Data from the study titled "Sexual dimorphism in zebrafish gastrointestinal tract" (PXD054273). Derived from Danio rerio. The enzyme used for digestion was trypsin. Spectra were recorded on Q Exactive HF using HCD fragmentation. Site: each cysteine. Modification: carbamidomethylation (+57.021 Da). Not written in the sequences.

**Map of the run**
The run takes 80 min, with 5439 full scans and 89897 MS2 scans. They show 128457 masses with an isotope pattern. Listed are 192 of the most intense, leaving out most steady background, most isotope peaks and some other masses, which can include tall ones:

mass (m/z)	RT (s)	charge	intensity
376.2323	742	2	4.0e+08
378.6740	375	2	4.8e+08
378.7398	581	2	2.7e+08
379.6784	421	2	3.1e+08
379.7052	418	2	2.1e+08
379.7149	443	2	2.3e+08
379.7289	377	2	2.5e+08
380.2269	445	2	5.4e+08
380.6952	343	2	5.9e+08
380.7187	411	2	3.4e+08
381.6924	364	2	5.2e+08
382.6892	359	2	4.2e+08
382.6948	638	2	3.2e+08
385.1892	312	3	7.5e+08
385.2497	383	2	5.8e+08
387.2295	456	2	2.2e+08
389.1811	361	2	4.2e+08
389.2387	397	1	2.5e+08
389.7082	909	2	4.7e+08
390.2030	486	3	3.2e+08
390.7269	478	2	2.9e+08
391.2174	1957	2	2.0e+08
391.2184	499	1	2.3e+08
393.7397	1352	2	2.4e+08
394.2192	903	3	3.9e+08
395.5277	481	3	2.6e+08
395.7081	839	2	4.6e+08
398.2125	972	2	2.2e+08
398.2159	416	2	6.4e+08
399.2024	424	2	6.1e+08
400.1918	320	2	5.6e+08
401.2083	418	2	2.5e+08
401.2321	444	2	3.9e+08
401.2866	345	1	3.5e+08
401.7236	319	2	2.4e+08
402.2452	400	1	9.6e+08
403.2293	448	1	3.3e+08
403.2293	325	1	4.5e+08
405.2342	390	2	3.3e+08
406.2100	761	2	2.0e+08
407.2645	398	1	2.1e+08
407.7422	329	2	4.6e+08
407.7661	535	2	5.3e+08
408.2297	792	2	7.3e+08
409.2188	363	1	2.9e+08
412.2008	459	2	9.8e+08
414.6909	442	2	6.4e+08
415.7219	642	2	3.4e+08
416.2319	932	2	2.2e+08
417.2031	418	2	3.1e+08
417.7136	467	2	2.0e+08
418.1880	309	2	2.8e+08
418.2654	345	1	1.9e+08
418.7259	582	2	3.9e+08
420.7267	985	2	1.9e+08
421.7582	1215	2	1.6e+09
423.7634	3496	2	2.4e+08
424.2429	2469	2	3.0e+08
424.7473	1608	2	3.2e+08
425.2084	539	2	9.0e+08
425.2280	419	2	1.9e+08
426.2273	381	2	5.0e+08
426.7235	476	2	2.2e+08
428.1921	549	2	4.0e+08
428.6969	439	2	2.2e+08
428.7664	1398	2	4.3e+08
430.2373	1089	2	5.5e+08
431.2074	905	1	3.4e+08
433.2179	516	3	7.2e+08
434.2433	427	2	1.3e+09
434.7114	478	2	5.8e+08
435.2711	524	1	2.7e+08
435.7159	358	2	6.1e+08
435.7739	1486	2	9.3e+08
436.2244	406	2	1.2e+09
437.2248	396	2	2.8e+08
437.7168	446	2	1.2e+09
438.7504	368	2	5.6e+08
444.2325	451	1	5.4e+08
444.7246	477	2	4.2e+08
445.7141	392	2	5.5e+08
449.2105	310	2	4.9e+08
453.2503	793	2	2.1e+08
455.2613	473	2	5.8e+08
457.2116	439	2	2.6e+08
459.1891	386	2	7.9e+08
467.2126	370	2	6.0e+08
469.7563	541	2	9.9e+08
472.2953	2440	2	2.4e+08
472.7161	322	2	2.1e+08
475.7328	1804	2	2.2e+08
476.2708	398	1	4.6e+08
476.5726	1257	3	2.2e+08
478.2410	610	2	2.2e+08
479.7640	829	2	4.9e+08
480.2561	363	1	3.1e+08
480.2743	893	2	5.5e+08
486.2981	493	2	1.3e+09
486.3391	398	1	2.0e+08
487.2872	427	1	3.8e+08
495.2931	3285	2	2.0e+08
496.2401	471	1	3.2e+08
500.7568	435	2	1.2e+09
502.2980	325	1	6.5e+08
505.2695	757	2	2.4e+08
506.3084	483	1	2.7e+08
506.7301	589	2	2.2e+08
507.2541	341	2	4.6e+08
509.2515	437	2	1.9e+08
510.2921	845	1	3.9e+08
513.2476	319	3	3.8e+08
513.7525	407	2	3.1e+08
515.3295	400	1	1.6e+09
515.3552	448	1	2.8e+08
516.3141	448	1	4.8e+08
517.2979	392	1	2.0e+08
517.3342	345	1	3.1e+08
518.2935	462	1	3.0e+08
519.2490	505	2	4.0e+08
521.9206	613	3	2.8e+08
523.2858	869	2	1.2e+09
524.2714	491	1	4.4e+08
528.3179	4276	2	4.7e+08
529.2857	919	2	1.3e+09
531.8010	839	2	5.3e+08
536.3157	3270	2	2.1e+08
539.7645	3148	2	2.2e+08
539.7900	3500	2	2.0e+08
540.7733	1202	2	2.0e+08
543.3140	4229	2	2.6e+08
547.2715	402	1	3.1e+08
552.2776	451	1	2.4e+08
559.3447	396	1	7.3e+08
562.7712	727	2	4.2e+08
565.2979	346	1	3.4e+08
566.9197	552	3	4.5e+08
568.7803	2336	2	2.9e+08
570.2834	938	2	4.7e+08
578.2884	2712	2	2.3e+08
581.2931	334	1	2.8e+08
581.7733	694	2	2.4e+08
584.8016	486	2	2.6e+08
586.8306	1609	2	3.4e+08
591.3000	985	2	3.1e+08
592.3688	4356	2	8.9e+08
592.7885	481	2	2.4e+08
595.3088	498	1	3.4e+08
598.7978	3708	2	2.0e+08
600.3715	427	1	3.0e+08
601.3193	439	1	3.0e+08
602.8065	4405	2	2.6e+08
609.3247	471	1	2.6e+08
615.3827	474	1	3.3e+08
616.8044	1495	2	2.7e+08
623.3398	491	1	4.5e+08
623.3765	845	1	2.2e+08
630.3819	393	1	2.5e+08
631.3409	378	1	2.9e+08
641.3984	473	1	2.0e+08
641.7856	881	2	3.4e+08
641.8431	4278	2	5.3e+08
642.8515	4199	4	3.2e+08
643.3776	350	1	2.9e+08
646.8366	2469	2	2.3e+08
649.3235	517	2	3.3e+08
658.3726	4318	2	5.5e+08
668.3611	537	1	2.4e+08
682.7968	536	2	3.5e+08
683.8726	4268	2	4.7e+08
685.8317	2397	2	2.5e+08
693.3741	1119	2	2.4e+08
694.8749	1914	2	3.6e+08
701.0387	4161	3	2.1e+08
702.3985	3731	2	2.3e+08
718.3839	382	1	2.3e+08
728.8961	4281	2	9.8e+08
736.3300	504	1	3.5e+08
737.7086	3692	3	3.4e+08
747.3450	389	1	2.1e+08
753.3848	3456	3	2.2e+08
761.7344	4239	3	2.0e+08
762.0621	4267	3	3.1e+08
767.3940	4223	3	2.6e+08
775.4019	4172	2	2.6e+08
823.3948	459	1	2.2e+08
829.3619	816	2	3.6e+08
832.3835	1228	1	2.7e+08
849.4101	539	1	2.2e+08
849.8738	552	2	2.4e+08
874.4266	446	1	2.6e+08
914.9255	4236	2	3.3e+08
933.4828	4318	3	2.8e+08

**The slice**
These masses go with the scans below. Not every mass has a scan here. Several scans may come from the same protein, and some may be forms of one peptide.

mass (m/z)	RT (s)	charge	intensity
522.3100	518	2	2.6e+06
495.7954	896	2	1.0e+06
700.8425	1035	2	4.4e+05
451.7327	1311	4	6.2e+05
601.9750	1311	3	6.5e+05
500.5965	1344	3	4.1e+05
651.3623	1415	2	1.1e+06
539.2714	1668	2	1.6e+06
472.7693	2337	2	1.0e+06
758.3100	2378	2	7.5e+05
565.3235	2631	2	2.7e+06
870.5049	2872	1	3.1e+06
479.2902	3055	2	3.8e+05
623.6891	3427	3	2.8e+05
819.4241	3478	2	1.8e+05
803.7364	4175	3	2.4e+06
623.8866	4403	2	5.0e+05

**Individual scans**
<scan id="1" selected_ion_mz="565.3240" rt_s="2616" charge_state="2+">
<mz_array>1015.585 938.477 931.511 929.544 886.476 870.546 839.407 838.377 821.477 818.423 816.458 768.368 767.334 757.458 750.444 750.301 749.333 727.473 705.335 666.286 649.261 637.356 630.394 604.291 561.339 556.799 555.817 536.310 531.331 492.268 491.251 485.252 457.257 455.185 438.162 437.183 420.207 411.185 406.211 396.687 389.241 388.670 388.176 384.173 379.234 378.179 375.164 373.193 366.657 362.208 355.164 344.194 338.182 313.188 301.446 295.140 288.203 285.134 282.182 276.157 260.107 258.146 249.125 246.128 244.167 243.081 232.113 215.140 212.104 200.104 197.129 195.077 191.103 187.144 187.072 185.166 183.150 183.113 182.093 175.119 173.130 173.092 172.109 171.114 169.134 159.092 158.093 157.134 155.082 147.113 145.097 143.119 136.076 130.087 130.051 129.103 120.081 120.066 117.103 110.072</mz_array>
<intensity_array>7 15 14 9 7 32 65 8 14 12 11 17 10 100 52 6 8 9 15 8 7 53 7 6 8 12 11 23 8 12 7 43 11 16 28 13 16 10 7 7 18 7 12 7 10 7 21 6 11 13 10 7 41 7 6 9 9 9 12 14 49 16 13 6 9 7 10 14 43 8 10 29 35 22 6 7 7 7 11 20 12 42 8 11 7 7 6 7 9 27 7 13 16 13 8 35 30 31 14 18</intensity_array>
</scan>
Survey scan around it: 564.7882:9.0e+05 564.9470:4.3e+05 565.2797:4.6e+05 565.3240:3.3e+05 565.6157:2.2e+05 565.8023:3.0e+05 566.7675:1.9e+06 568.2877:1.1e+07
Proposed peptides:
- VCLPVTVVSR | very likely
From: Desmoglein-2-like protein (dsg2l, A0A8M2BIB6)
Ions assigned: y7 757.458, b2 260.107, y8 870.546, y1 175.119, a2 232.113, y7 2+ 379.234, y5 561.339, y3-NH3 344.194, y1-NH3 158.093, b3 373.193

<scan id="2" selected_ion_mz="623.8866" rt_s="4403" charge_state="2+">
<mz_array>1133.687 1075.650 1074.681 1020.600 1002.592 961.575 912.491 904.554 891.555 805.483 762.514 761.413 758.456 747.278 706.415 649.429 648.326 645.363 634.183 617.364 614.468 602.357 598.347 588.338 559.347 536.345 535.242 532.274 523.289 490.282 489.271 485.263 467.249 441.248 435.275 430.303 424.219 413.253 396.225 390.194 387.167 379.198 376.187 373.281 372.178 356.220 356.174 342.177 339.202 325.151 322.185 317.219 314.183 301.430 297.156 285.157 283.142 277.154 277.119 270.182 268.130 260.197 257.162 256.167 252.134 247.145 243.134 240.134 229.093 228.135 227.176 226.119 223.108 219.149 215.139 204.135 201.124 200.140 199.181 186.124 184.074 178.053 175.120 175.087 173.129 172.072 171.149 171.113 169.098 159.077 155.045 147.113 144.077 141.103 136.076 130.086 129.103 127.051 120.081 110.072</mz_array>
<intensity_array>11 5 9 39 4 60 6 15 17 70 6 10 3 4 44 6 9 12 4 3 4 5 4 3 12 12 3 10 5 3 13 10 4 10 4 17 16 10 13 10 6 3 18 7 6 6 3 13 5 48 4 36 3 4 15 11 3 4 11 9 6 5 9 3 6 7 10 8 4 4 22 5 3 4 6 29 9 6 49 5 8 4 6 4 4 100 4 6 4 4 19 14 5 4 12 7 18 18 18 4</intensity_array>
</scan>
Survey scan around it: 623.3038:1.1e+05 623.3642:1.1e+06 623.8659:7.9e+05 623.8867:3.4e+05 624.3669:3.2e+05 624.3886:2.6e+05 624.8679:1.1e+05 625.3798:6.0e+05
Proposed peptides:
- ILEELIYIIK | near certain
From: Cytosolic phospholipase A2 gamma (pla2g4c, A0A8M9PGT1)
Ions assigned: a2 199.181, y8 1020.600, b2 227.176, y1-H2O 129.103, y7 891.555, y1 147.113, y4 536.345, imm(Y) 136.076, y9 1133.687, b4 485.263, y1-NH3 130.086, y3 373.281, y5 649.429, b3 356.220, y6 762.514, y2 260.197, b5 598.347, b4-H2O 467.249, y8-H2O 1002.592
Likely co-fragmented peptide: GNLGVVFEILGK [z=2] - b2 172.072, y2 204.135, b3 285.157, y3 317.219, b4 342.177, y4 430.303, b5 441.248, y5 559.347, y6 706.415, y7 805.483, y8 904.554, y9 961.575

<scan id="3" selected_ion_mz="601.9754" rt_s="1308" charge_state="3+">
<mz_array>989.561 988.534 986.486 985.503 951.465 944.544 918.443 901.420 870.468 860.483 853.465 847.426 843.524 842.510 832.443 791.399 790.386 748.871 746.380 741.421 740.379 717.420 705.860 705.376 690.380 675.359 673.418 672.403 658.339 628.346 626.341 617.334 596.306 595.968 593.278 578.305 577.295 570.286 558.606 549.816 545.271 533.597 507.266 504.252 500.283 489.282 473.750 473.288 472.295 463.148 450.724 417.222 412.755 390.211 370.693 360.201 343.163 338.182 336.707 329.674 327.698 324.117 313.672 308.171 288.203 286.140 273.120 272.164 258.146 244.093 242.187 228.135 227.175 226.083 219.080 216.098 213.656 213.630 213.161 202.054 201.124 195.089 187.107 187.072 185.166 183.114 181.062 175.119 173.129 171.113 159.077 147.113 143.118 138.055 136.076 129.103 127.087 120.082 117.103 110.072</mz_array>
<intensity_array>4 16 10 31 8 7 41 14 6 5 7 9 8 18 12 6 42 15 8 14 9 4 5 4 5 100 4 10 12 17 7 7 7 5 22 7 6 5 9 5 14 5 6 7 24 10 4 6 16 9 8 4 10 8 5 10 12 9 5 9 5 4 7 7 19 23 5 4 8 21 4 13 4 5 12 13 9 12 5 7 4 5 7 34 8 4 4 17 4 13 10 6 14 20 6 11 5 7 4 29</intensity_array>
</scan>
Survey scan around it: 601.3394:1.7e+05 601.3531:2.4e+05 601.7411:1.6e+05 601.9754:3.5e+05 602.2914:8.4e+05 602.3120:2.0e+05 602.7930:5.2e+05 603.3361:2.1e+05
Proposed peptides:
- IGHSLNEAEINHVTNR | near certain
From: Cytosolic phospholipase A2 gamma (pla2g4c, A0A8M9PGT1)
Ions assigned: imm(H) 110.072, y1 175.119, y13 2+ 748.871, y14 3+ 545.271, a2 143.118, b2 171.113, y4 489.282, y6 740.379, y3 390.211, b9 951.465, p-NH3 3+ 596.306, b3 308.171, y5 2+ 313.672, y7 853.465, y5 626.341, p-H2O 3+ 595.968, y6 2+ 370.693

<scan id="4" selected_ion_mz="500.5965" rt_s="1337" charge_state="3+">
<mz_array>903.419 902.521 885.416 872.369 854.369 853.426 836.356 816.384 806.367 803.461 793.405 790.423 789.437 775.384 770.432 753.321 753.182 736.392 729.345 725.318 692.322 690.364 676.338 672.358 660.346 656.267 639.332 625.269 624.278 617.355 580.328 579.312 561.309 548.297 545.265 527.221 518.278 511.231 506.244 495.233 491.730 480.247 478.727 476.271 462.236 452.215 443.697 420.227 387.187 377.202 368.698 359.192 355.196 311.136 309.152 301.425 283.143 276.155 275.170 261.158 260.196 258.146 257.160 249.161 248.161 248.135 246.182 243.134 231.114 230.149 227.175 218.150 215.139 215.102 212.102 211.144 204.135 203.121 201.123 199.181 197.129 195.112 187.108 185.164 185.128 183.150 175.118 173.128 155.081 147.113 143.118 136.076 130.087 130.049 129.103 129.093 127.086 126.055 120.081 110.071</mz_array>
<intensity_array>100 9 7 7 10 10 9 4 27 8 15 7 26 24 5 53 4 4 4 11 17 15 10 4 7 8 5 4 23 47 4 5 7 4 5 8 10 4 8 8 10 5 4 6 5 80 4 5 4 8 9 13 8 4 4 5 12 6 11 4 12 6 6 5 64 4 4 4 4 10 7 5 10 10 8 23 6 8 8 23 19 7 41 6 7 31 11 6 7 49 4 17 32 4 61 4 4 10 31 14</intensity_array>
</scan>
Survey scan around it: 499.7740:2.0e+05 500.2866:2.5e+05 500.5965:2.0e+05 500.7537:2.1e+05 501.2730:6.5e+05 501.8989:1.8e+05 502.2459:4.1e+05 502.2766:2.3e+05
Proposed peptides:
- KYSTVQGPYSIEK | very likely
From: Cytosolic phospholipase A2 gamma (pla2g4c, A0A8M9PGT1)
Ions assigned: y1-H2O 129.103, y1 147.113, y1-NH3 130.087, y7-H2O 775.384, imm(Y) 136.076, y7 793.405, y6 2+ 368.698, b5-H2O 561.309, y2-H2O 258.146, y2 276.155, y4 476.271, b4-H2O 462.236, b4 480.247, y5 639.332, b5 579.312, y6 736.392

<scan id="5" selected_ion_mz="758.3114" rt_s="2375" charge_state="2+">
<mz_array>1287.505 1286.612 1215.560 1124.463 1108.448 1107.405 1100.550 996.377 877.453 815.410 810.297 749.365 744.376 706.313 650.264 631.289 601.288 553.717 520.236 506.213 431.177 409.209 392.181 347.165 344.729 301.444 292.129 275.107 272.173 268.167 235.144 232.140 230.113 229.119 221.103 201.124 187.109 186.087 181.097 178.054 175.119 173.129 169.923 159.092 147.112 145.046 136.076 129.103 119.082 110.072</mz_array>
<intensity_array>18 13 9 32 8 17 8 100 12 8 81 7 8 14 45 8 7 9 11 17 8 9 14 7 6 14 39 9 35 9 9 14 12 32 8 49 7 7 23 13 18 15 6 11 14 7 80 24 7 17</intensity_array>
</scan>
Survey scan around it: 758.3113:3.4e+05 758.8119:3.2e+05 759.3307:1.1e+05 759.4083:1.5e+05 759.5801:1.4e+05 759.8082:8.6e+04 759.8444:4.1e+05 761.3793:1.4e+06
Proposed peptides:
- DIYQWCGSGCNR | near certain
From: Macrophage-capping protein (scinlb, A5PMZ3)
Ions assigned: y8 996.377, y7 810.297, imm(Y) 136.076, a2 201.124, y6 650.264, int. YQ 292.129, b2 229.119, y10 1287.505, y1 175.119, y4 506.213, y9-NH3 1107.405, b5 706.313, b3 392.181, imm(W) 159.092, b4 520.236, y9-H2O 2+ 553.717

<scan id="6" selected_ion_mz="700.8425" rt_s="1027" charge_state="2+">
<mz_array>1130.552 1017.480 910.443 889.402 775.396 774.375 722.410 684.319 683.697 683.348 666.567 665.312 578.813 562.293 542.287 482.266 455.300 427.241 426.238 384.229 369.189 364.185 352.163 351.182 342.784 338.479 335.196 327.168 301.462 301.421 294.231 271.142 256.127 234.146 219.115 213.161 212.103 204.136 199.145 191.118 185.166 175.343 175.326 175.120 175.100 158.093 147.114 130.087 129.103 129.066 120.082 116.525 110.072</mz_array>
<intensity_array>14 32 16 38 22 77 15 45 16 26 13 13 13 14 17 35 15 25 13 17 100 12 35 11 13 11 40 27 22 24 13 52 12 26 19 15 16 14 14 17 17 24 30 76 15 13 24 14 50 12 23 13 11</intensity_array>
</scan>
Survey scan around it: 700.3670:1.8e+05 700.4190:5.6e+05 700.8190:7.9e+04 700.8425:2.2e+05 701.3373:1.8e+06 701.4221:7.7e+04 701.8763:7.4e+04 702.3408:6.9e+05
Proposed peptides:
- GVNLQDPDAQSTR | near certain
From: Ras-related protein Rab-5B isoform X1 (rab5b, A0AB32TXV7)
Ions assigned: y7 774.375, y1 175.120, b3 271.142, a2 129.103, y8 889.402, y9 1017.480, b4 384.229, b9 910.443, y10 1130.552, y5 562.293, y1-NH3 158.093

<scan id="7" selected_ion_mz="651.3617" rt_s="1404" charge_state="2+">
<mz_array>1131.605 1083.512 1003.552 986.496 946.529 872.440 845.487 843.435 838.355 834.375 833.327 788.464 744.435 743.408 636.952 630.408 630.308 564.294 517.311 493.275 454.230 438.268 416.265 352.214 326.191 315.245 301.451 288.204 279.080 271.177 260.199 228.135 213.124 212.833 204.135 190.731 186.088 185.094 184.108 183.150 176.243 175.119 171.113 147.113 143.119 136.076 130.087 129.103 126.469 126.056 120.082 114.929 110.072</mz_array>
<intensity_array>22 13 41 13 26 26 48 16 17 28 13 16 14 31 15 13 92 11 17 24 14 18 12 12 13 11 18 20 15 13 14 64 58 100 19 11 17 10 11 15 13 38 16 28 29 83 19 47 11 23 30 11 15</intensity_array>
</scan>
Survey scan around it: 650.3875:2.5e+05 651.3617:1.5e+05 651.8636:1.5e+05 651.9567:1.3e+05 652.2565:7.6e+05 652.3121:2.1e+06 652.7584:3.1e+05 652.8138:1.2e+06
Proposed peptides:
- VAGAGTGGTITGIAR | near certain
From: Cystathionine beta-synthase (cbsa, A9JT04)
Ions assigned: b3 228.135, y9 845.487, y11 1003.552, y1 175.119, a2 143.119, y10 946.529, y11-H2O 2+ 493.275, y13 1131.605, y5 517.311, int. GAG 186.088, y8 788.464, b2 171.113, y4 416.265

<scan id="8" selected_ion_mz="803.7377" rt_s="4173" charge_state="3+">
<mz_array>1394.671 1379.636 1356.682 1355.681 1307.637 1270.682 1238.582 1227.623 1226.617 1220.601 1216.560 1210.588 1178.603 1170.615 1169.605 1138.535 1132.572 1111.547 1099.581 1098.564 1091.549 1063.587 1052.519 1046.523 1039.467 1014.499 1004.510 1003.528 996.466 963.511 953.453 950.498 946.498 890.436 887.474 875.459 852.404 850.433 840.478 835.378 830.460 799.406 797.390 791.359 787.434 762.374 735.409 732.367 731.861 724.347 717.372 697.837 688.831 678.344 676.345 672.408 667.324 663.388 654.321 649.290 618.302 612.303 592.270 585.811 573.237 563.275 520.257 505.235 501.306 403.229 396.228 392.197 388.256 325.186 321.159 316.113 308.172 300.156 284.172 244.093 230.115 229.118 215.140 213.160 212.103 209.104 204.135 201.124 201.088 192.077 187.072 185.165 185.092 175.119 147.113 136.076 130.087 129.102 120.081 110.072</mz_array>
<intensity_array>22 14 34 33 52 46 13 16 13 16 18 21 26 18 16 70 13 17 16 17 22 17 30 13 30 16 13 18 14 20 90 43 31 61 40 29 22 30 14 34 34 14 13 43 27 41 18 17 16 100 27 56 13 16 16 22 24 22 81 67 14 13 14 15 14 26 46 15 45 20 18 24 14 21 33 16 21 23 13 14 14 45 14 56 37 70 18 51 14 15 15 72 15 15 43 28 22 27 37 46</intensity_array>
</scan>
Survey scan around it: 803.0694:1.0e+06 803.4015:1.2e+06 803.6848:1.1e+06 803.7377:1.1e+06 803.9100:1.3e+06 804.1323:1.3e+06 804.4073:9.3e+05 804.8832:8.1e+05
Proposed peptides:
- HGIQCSLDQVPNIALLGSGGSER with an M+1 precursor | near certain
From: Cytosolic phospholipase A2 gamma (pla2g4c, A0A8M9PGT1)
Ions assigned: b10 1138.535, y7 649.290, y13 1270.682, imm(H) 110.072, y8 762.374, y10 946.498, b9 1039.467, y9 875.459, b3 308.172, y21-H2O 2+ 1098.564, b13 2+ iso1 732.367, b13 2+ 731.861, y5 505.235, y1 175.119, b11 2+ 618.302, y6 592.270

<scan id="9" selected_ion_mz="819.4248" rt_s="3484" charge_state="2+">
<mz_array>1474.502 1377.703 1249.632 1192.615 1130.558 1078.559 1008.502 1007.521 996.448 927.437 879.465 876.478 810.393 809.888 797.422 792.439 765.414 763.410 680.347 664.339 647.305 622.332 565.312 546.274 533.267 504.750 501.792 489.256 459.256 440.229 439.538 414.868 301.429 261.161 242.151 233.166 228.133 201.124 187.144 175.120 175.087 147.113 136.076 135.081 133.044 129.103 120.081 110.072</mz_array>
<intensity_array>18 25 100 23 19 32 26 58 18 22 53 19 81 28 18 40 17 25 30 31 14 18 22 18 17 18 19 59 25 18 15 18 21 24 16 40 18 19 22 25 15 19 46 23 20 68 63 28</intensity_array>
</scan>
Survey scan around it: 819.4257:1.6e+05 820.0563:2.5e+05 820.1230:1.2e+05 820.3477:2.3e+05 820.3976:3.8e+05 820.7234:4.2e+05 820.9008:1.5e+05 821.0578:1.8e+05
Proposed peptides:
- FLQGGGAGASGFVSNLR | near certain
From: ATP-binding cassette sub-family B member 6 (abcb6a, F1QCK2)
Ions assigned: y14 1249.632, imm(F) 120.081, y10 1007.521, y8 879.465, a2 233.166, y7 792.439, y11 1078.559, y15-H2O 2+ 680.347, y1 175.120, y15 1377.703, b2 261.161, y13 1192.615, y8 2+ 440.229

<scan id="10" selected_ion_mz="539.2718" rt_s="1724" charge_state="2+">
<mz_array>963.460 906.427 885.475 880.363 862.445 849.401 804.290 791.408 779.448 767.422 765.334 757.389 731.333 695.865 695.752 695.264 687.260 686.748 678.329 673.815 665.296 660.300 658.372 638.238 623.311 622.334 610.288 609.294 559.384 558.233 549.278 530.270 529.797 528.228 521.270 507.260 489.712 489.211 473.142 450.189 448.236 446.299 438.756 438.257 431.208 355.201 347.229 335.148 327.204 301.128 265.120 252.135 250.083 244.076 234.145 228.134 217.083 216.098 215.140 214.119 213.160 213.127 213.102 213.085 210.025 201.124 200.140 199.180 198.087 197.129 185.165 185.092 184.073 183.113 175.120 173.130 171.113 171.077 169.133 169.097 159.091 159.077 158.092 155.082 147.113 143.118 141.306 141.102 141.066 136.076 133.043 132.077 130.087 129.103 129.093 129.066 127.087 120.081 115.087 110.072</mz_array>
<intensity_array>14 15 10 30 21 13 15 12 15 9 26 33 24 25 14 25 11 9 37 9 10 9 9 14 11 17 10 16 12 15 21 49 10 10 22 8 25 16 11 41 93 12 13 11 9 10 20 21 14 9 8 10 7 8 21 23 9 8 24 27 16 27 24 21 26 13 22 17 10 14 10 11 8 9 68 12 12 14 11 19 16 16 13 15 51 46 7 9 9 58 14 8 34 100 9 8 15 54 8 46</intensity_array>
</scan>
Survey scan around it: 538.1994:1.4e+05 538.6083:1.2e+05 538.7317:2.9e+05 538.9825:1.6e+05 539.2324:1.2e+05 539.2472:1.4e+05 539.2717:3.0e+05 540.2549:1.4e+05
Proposed peptides:
- QSALECLTR | very likely
From: Cytosolic phospholipase A2 gamma (pla2g4c, A0A8M9PGT1)
Ions assigned: y1 175.120, p-H2O 2+ 530.270, y5 678.329, y4 549.278, y7 862.445, imm(C(cam)) 133.043, y1-NH3 158.092, y6 791.408, b2-H2O 198.087, b2 216.098

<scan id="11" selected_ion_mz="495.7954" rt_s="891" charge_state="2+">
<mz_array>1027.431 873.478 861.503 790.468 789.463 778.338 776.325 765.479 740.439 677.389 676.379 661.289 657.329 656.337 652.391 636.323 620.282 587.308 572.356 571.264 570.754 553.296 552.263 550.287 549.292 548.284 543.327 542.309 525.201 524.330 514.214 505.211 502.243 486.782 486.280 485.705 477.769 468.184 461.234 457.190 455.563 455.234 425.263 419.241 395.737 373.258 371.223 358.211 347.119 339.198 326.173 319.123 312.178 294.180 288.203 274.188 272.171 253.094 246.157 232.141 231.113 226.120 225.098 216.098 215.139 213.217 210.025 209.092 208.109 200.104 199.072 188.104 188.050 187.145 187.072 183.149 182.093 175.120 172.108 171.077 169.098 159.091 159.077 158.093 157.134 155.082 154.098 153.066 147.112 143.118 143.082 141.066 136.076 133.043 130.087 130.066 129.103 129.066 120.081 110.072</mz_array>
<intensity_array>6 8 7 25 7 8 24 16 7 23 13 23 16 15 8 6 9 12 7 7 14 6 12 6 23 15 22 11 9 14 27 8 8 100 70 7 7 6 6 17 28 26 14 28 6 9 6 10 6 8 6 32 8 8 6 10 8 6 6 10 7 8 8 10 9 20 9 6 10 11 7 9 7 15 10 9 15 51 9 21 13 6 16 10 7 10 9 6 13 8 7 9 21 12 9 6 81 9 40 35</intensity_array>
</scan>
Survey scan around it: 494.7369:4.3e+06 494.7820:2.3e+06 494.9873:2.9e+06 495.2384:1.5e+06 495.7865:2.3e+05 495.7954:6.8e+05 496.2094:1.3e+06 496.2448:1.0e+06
Proposed peptides:
- QPLQVLHR | near certain
From: Dolichyl pyrophosphate Man9GlcNAc2 alpha-1,3-glucosyltransferase isoform X1 (alg6, A0AC58JR12)
Ions assigned: y1 175.120, imm(H) 110.072, y6 765.479, y3 425.263, y4 524.330, y1-NH3 158.093, b2-H2O 208.109, y2 312.178, b2 226.120, y5 652.391, b2-NH3 209.092
Likely co-fragmented peptide: QALKEPFR [z=2] - b2 200.104, y3 419.241, y4 548.284, y5 676.379, y6 789.463

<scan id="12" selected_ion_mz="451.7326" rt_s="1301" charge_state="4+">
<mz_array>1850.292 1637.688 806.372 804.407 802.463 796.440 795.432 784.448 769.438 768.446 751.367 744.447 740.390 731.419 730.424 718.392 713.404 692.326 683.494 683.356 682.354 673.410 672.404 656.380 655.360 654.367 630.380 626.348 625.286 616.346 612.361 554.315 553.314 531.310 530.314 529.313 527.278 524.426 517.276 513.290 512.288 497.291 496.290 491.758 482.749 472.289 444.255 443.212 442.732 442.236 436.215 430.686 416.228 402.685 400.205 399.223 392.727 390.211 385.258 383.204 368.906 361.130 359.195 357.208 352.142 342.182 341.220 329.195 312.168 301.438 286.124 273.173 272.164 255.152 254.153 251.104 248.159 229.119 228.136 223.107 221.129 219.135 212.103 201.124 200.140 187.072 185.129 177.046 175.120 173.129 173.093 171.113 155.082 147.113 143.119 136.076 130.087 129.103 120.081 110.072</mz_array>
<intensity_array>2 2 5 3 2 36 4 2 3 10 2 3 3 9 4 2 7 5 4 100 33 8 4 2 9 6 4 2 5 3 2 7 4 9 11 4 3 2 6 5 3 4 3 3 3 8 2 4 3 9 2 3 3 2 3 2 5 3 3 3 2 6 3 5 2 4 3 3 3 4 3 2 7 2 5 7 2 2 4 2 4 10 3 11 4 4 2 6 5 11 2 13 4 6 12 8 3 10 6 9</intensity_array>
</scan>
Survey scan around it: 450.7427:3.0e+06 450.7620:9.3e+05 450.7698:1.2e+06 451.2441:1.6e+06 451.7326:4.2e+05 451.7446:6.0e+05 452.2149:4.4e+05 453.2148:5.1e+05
The same neutral mass as scan 3, at another charge and at about the same time. Shared peaks include scan 3's b2, y1 and y3.
Proposed peptides:
- IGHSLNEAEINHVTNR | very likely
From: Cytosolic phospholipase A2 gamma (pla2g4c, A0A8M9PGT1)
Ions assigned: b2 171.113, a2 143.119, imm(H) 110.072, y1 175.120, y3 390.211, y9 2+ 527.278, y8-H2O 2+ 482.749, y8 2+ 491.758, b8-H2O 804.407

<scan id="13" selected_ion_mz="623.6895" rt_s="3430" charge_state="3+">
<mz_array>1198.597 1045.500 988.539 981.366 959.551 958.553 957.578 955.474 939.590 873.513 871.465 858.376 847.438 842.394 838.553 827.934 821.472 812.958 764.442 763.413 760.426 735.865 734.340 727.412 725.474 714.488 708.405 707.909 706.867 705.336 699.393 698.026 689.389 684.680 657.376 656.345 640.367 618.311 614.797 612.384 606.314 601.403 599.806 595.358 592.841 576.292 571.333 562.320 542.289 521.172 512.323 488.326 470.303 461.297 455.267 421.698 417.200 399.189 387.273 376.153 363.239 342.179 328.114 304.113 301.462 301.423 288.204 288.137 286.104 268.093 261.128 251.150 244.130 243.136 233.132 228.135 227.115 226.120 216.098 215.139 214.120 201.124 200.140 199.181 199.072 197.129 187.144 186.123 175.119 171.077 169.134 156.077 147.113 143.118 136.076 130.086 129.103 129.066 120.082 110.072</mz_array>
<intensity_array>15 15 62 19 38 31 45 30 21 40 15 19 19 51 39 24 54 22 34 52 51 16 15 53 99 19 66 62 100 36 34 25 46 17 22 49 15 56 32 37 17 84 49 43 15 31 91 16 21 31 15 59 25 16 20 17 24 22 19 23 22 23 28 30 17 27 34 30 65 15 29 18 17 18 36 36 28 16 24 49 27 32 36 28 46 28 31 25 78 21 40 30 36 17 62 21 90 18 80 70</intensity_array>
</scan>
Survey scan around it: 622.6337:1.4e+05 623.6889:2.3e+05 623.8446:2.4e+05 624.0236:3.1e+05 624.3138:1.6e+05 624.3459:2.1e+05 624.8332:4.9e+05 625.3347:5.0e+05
Proposed peptides:
- AGVNITNNKENILTVIR | near certain
From: Cytosolic phospholipase A2 gamma (pla2g4c, A0A8M9PGT1)
Ions assigned: y5 601.403, y1 175.119, y12 2+ iso1 708.405, y12 2+ 707.909, y4 488.326, y14 2+ 821.472, y8 957.578, a3 200.140, b3 228.135, y13 2+ 764.442, y2 288.204, y12-NH3 2+ 699.393, b4 342.179, y14-NH3 2+ 812.958, y11 2+ 657.376, b5 455.267, y6 714.488, y3 387.273, b2 129.066

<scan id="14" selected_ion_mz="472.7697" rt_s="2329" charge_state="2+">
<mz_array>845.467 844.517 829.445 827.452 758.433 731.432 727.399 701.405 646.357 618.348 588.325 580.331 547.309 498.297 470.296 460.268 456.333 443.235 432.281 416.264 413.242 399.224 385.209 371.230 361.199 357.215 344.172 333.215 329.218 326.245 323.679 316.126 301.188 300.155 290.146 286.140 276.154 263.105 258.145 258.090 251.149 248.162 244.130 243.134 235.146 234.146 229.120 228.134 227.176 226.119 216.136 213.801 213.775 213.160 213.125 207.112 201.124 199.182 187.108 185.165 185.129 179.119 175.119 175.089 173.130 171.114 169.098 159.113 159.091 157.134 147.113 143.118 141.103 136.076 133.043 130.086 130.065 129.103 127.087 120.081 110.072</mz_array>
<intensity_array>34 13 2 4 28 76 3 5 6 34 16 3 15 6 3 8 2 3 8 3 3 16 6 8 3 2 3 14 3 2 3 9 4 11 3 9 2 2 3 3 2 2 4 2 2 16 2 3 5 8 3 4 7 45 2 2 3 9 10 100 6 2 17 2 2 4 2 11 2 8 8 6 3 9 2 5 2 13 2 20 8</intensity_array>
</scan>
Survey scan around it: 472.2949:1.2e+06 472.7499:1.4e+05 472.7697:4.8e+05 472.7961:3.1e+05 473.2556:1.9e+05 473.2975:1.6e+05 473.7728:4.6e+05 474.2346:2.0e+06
Proposed peptides:
- VSGLQVWR | near certain
From: Macrophage-capping protein (scinlb, A5PMZ3)
Ions assigned: y7 845.467, y6 758.433, y1 175.119, y4 588.325, a2 159.113, b2 187.108, y3 460.268, b3-H2O 226.119, y5 701.405, b3 244.130, y7-H2O 827.452, y2 361.199, a4 329.218, int. SGL 258.145, y2-NH3 344.172, y3-NH3 443.235, a3 216.136, imm(W) 159.091, b4 357.215, b2-H2O 169.098

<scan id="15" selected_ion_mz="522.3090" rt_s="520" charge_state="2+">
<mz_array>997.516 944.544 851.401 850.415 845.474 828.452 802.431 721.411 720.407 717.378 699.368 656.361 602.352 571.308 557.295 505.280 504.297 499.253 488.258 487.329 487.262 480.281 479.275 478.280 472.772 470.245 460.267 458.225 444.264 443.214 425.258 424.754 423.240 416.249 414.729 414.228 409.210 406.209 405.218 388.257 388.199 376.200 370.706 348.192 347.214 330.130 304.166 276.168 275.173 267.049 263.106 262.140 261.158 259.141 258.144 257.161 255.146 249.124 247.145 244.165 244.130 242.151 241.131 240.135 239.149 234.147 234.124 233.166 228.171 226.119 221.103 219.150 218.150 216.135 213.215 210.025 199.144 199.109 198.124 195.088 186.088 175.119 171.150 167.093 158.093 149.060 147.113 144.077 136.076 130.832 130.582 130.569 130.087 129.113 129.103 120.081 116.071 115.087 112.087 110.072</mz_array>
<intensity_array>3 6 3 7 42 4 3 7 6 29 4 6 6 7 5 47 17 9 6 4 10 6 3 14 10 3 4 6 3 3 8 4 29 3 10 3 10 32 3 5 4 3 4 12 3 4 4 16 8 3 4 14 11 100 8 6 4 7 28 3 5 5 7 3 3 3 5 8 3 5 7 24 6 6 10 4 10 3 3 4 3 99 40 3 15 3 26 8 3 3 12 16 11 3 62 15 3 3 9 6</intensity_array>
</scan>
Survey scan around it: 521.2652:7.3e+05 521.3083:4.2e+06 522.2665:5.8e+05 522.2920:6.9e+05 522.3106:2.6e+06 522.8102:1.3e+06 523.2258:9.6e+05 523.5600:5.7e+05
Proposed peptides:
- VVKDDVIQK | near certain
From: Cytosolic phospholipase A2 gamma (pla2g4c, A0A8M9PGT1)
Ions assigned: y1-H2O 129.103, y7 845.474, a2 171.150, y7 2+ 423.240, y6 717.378, y1 147.113, y1-NH3 130.087, y7-NH3 2+ 414.729, b2 199.144, y8 2+ 472.772, y2-NH3 258.144, y2 275.173, b6 656.361, int. VKDD 458.225, y2-H2O 257.161, y5 602.352, y8 944.544, b5 557.295, y3 388.257, y6-H2O 699.368, int. DDV 330.130, y4 487.329, y7-NH3 828.452, int. DDVI 443.214, y4 2+ 244.165

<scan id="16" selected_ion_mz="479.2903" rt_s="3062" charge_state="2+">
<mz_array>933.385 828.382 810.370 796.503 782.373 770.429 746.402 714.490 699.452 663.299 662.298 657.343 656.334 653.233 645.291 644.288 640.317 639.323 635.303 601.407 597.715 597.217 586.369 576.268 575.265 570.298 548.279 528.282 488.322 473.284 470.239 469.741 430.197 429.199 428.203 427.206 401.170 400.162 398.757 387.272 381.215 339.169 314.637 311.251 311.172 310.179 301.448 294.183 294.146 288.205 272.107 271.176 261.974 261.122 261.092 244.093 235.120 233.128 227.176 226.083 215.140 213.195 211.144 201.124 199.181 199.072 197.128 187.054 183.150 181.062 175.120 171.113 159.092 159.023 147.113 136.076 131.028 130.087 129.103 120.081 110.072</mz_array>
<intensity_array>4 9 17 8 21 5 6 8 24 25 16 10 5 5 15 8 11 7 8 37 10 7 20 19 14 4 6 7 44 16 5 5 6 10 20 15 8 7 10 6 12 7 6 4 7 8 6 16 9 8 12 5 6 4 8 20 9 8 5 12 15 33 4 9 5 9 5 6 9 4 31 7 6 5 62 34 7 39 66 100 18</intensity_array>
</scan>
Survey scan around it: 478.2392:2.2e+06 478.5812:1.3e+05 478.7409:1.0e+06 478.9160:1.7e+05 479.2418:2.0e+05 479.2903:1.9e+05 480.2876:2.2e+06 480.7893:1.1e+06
Relative to scan 13, the neutral mass is about 911.48 Da lighter. The peaks in common include that scan's y1, y2, y3, y4, y5 and y6.
Proposed peptides:
- ENILTVIR | near certain
From: Cytosolic phospholipase A2 gamma (pla2g4c, A0A8M9PGT1)
Ions assigned: y4 488.322, y5 601.407, y1 175.120, b2 244.093, b2-H2O 226.083, y2 288.205, y6 714.490, b3-H2O 339.169, y3 387.272, y2-NH3 271.176
Likely co-fragmented peptide: YPLIGQLR [z=2] - b2 261.122, y4 473.284, y5 586.369, y6 699.452, y7 796.503

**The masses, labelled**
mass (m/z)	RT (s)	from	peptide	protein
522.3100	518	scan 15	VVKDDVIQK	pla2g4c
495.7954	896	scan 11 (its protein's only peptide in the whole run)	QPLQVLHR	alg6 (rests on one peptide)
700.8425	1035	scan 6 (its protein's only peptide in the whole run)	GVNLQDPDAQSTR	rab5b (rests on one peptide)
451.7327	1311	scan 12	IGHSLNEAEINHVTNR	pla2g4c
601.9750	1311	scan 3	IGHSLNEAEINHVTNR	pla2g4c
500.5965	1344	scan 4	KYSTVQGPYSIEK	pla2g4c
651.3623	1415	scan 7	VAGAGTGGTITGIAR	cbsa
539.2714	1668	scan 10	QSALECLTR	pla2g4c
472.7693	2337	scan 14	VSGLQVWR	scinlb
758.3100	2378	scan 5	DIYQWCGSGCNR	scinlb
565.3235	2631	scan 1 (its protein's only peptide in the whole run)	VCLPVTVVSR	dsg2l (rests on one peptide)
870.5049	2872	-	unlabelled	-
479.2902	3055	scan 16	ENILTVIR	pla2g4c
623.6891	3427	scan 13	AGVNITNNKENILTVIR	pla2g4c
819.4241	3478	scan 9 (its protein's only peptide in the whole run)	FLQGGGAGASGFVSNLR	abcb6a (rests on one peptide)
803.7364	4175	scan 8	HGIQCSLDQVPNIALLGSGGSER with an M+1 precursor	pla2g4c
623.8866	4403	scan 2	ILEELIYIIK	pla2g4c

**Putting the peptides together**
- Scans 2, 3, 4, 8, 10, 12, 13, 15 and 16: 8 peptides of Cytosolic phospholipase A2 gamma (pla2g4c, A0A8M9PGT1). These scans cover residues 57-72, 74-105, 154-162, 300-309, 564-576 and 584-600 of its 608 residues.
- Scans 5 and 14: 2 peptides of Macrophage-capping protein (scinlb, A5PMZ3). These scans cover residues 13-20 and 167-178 of its 720 residues.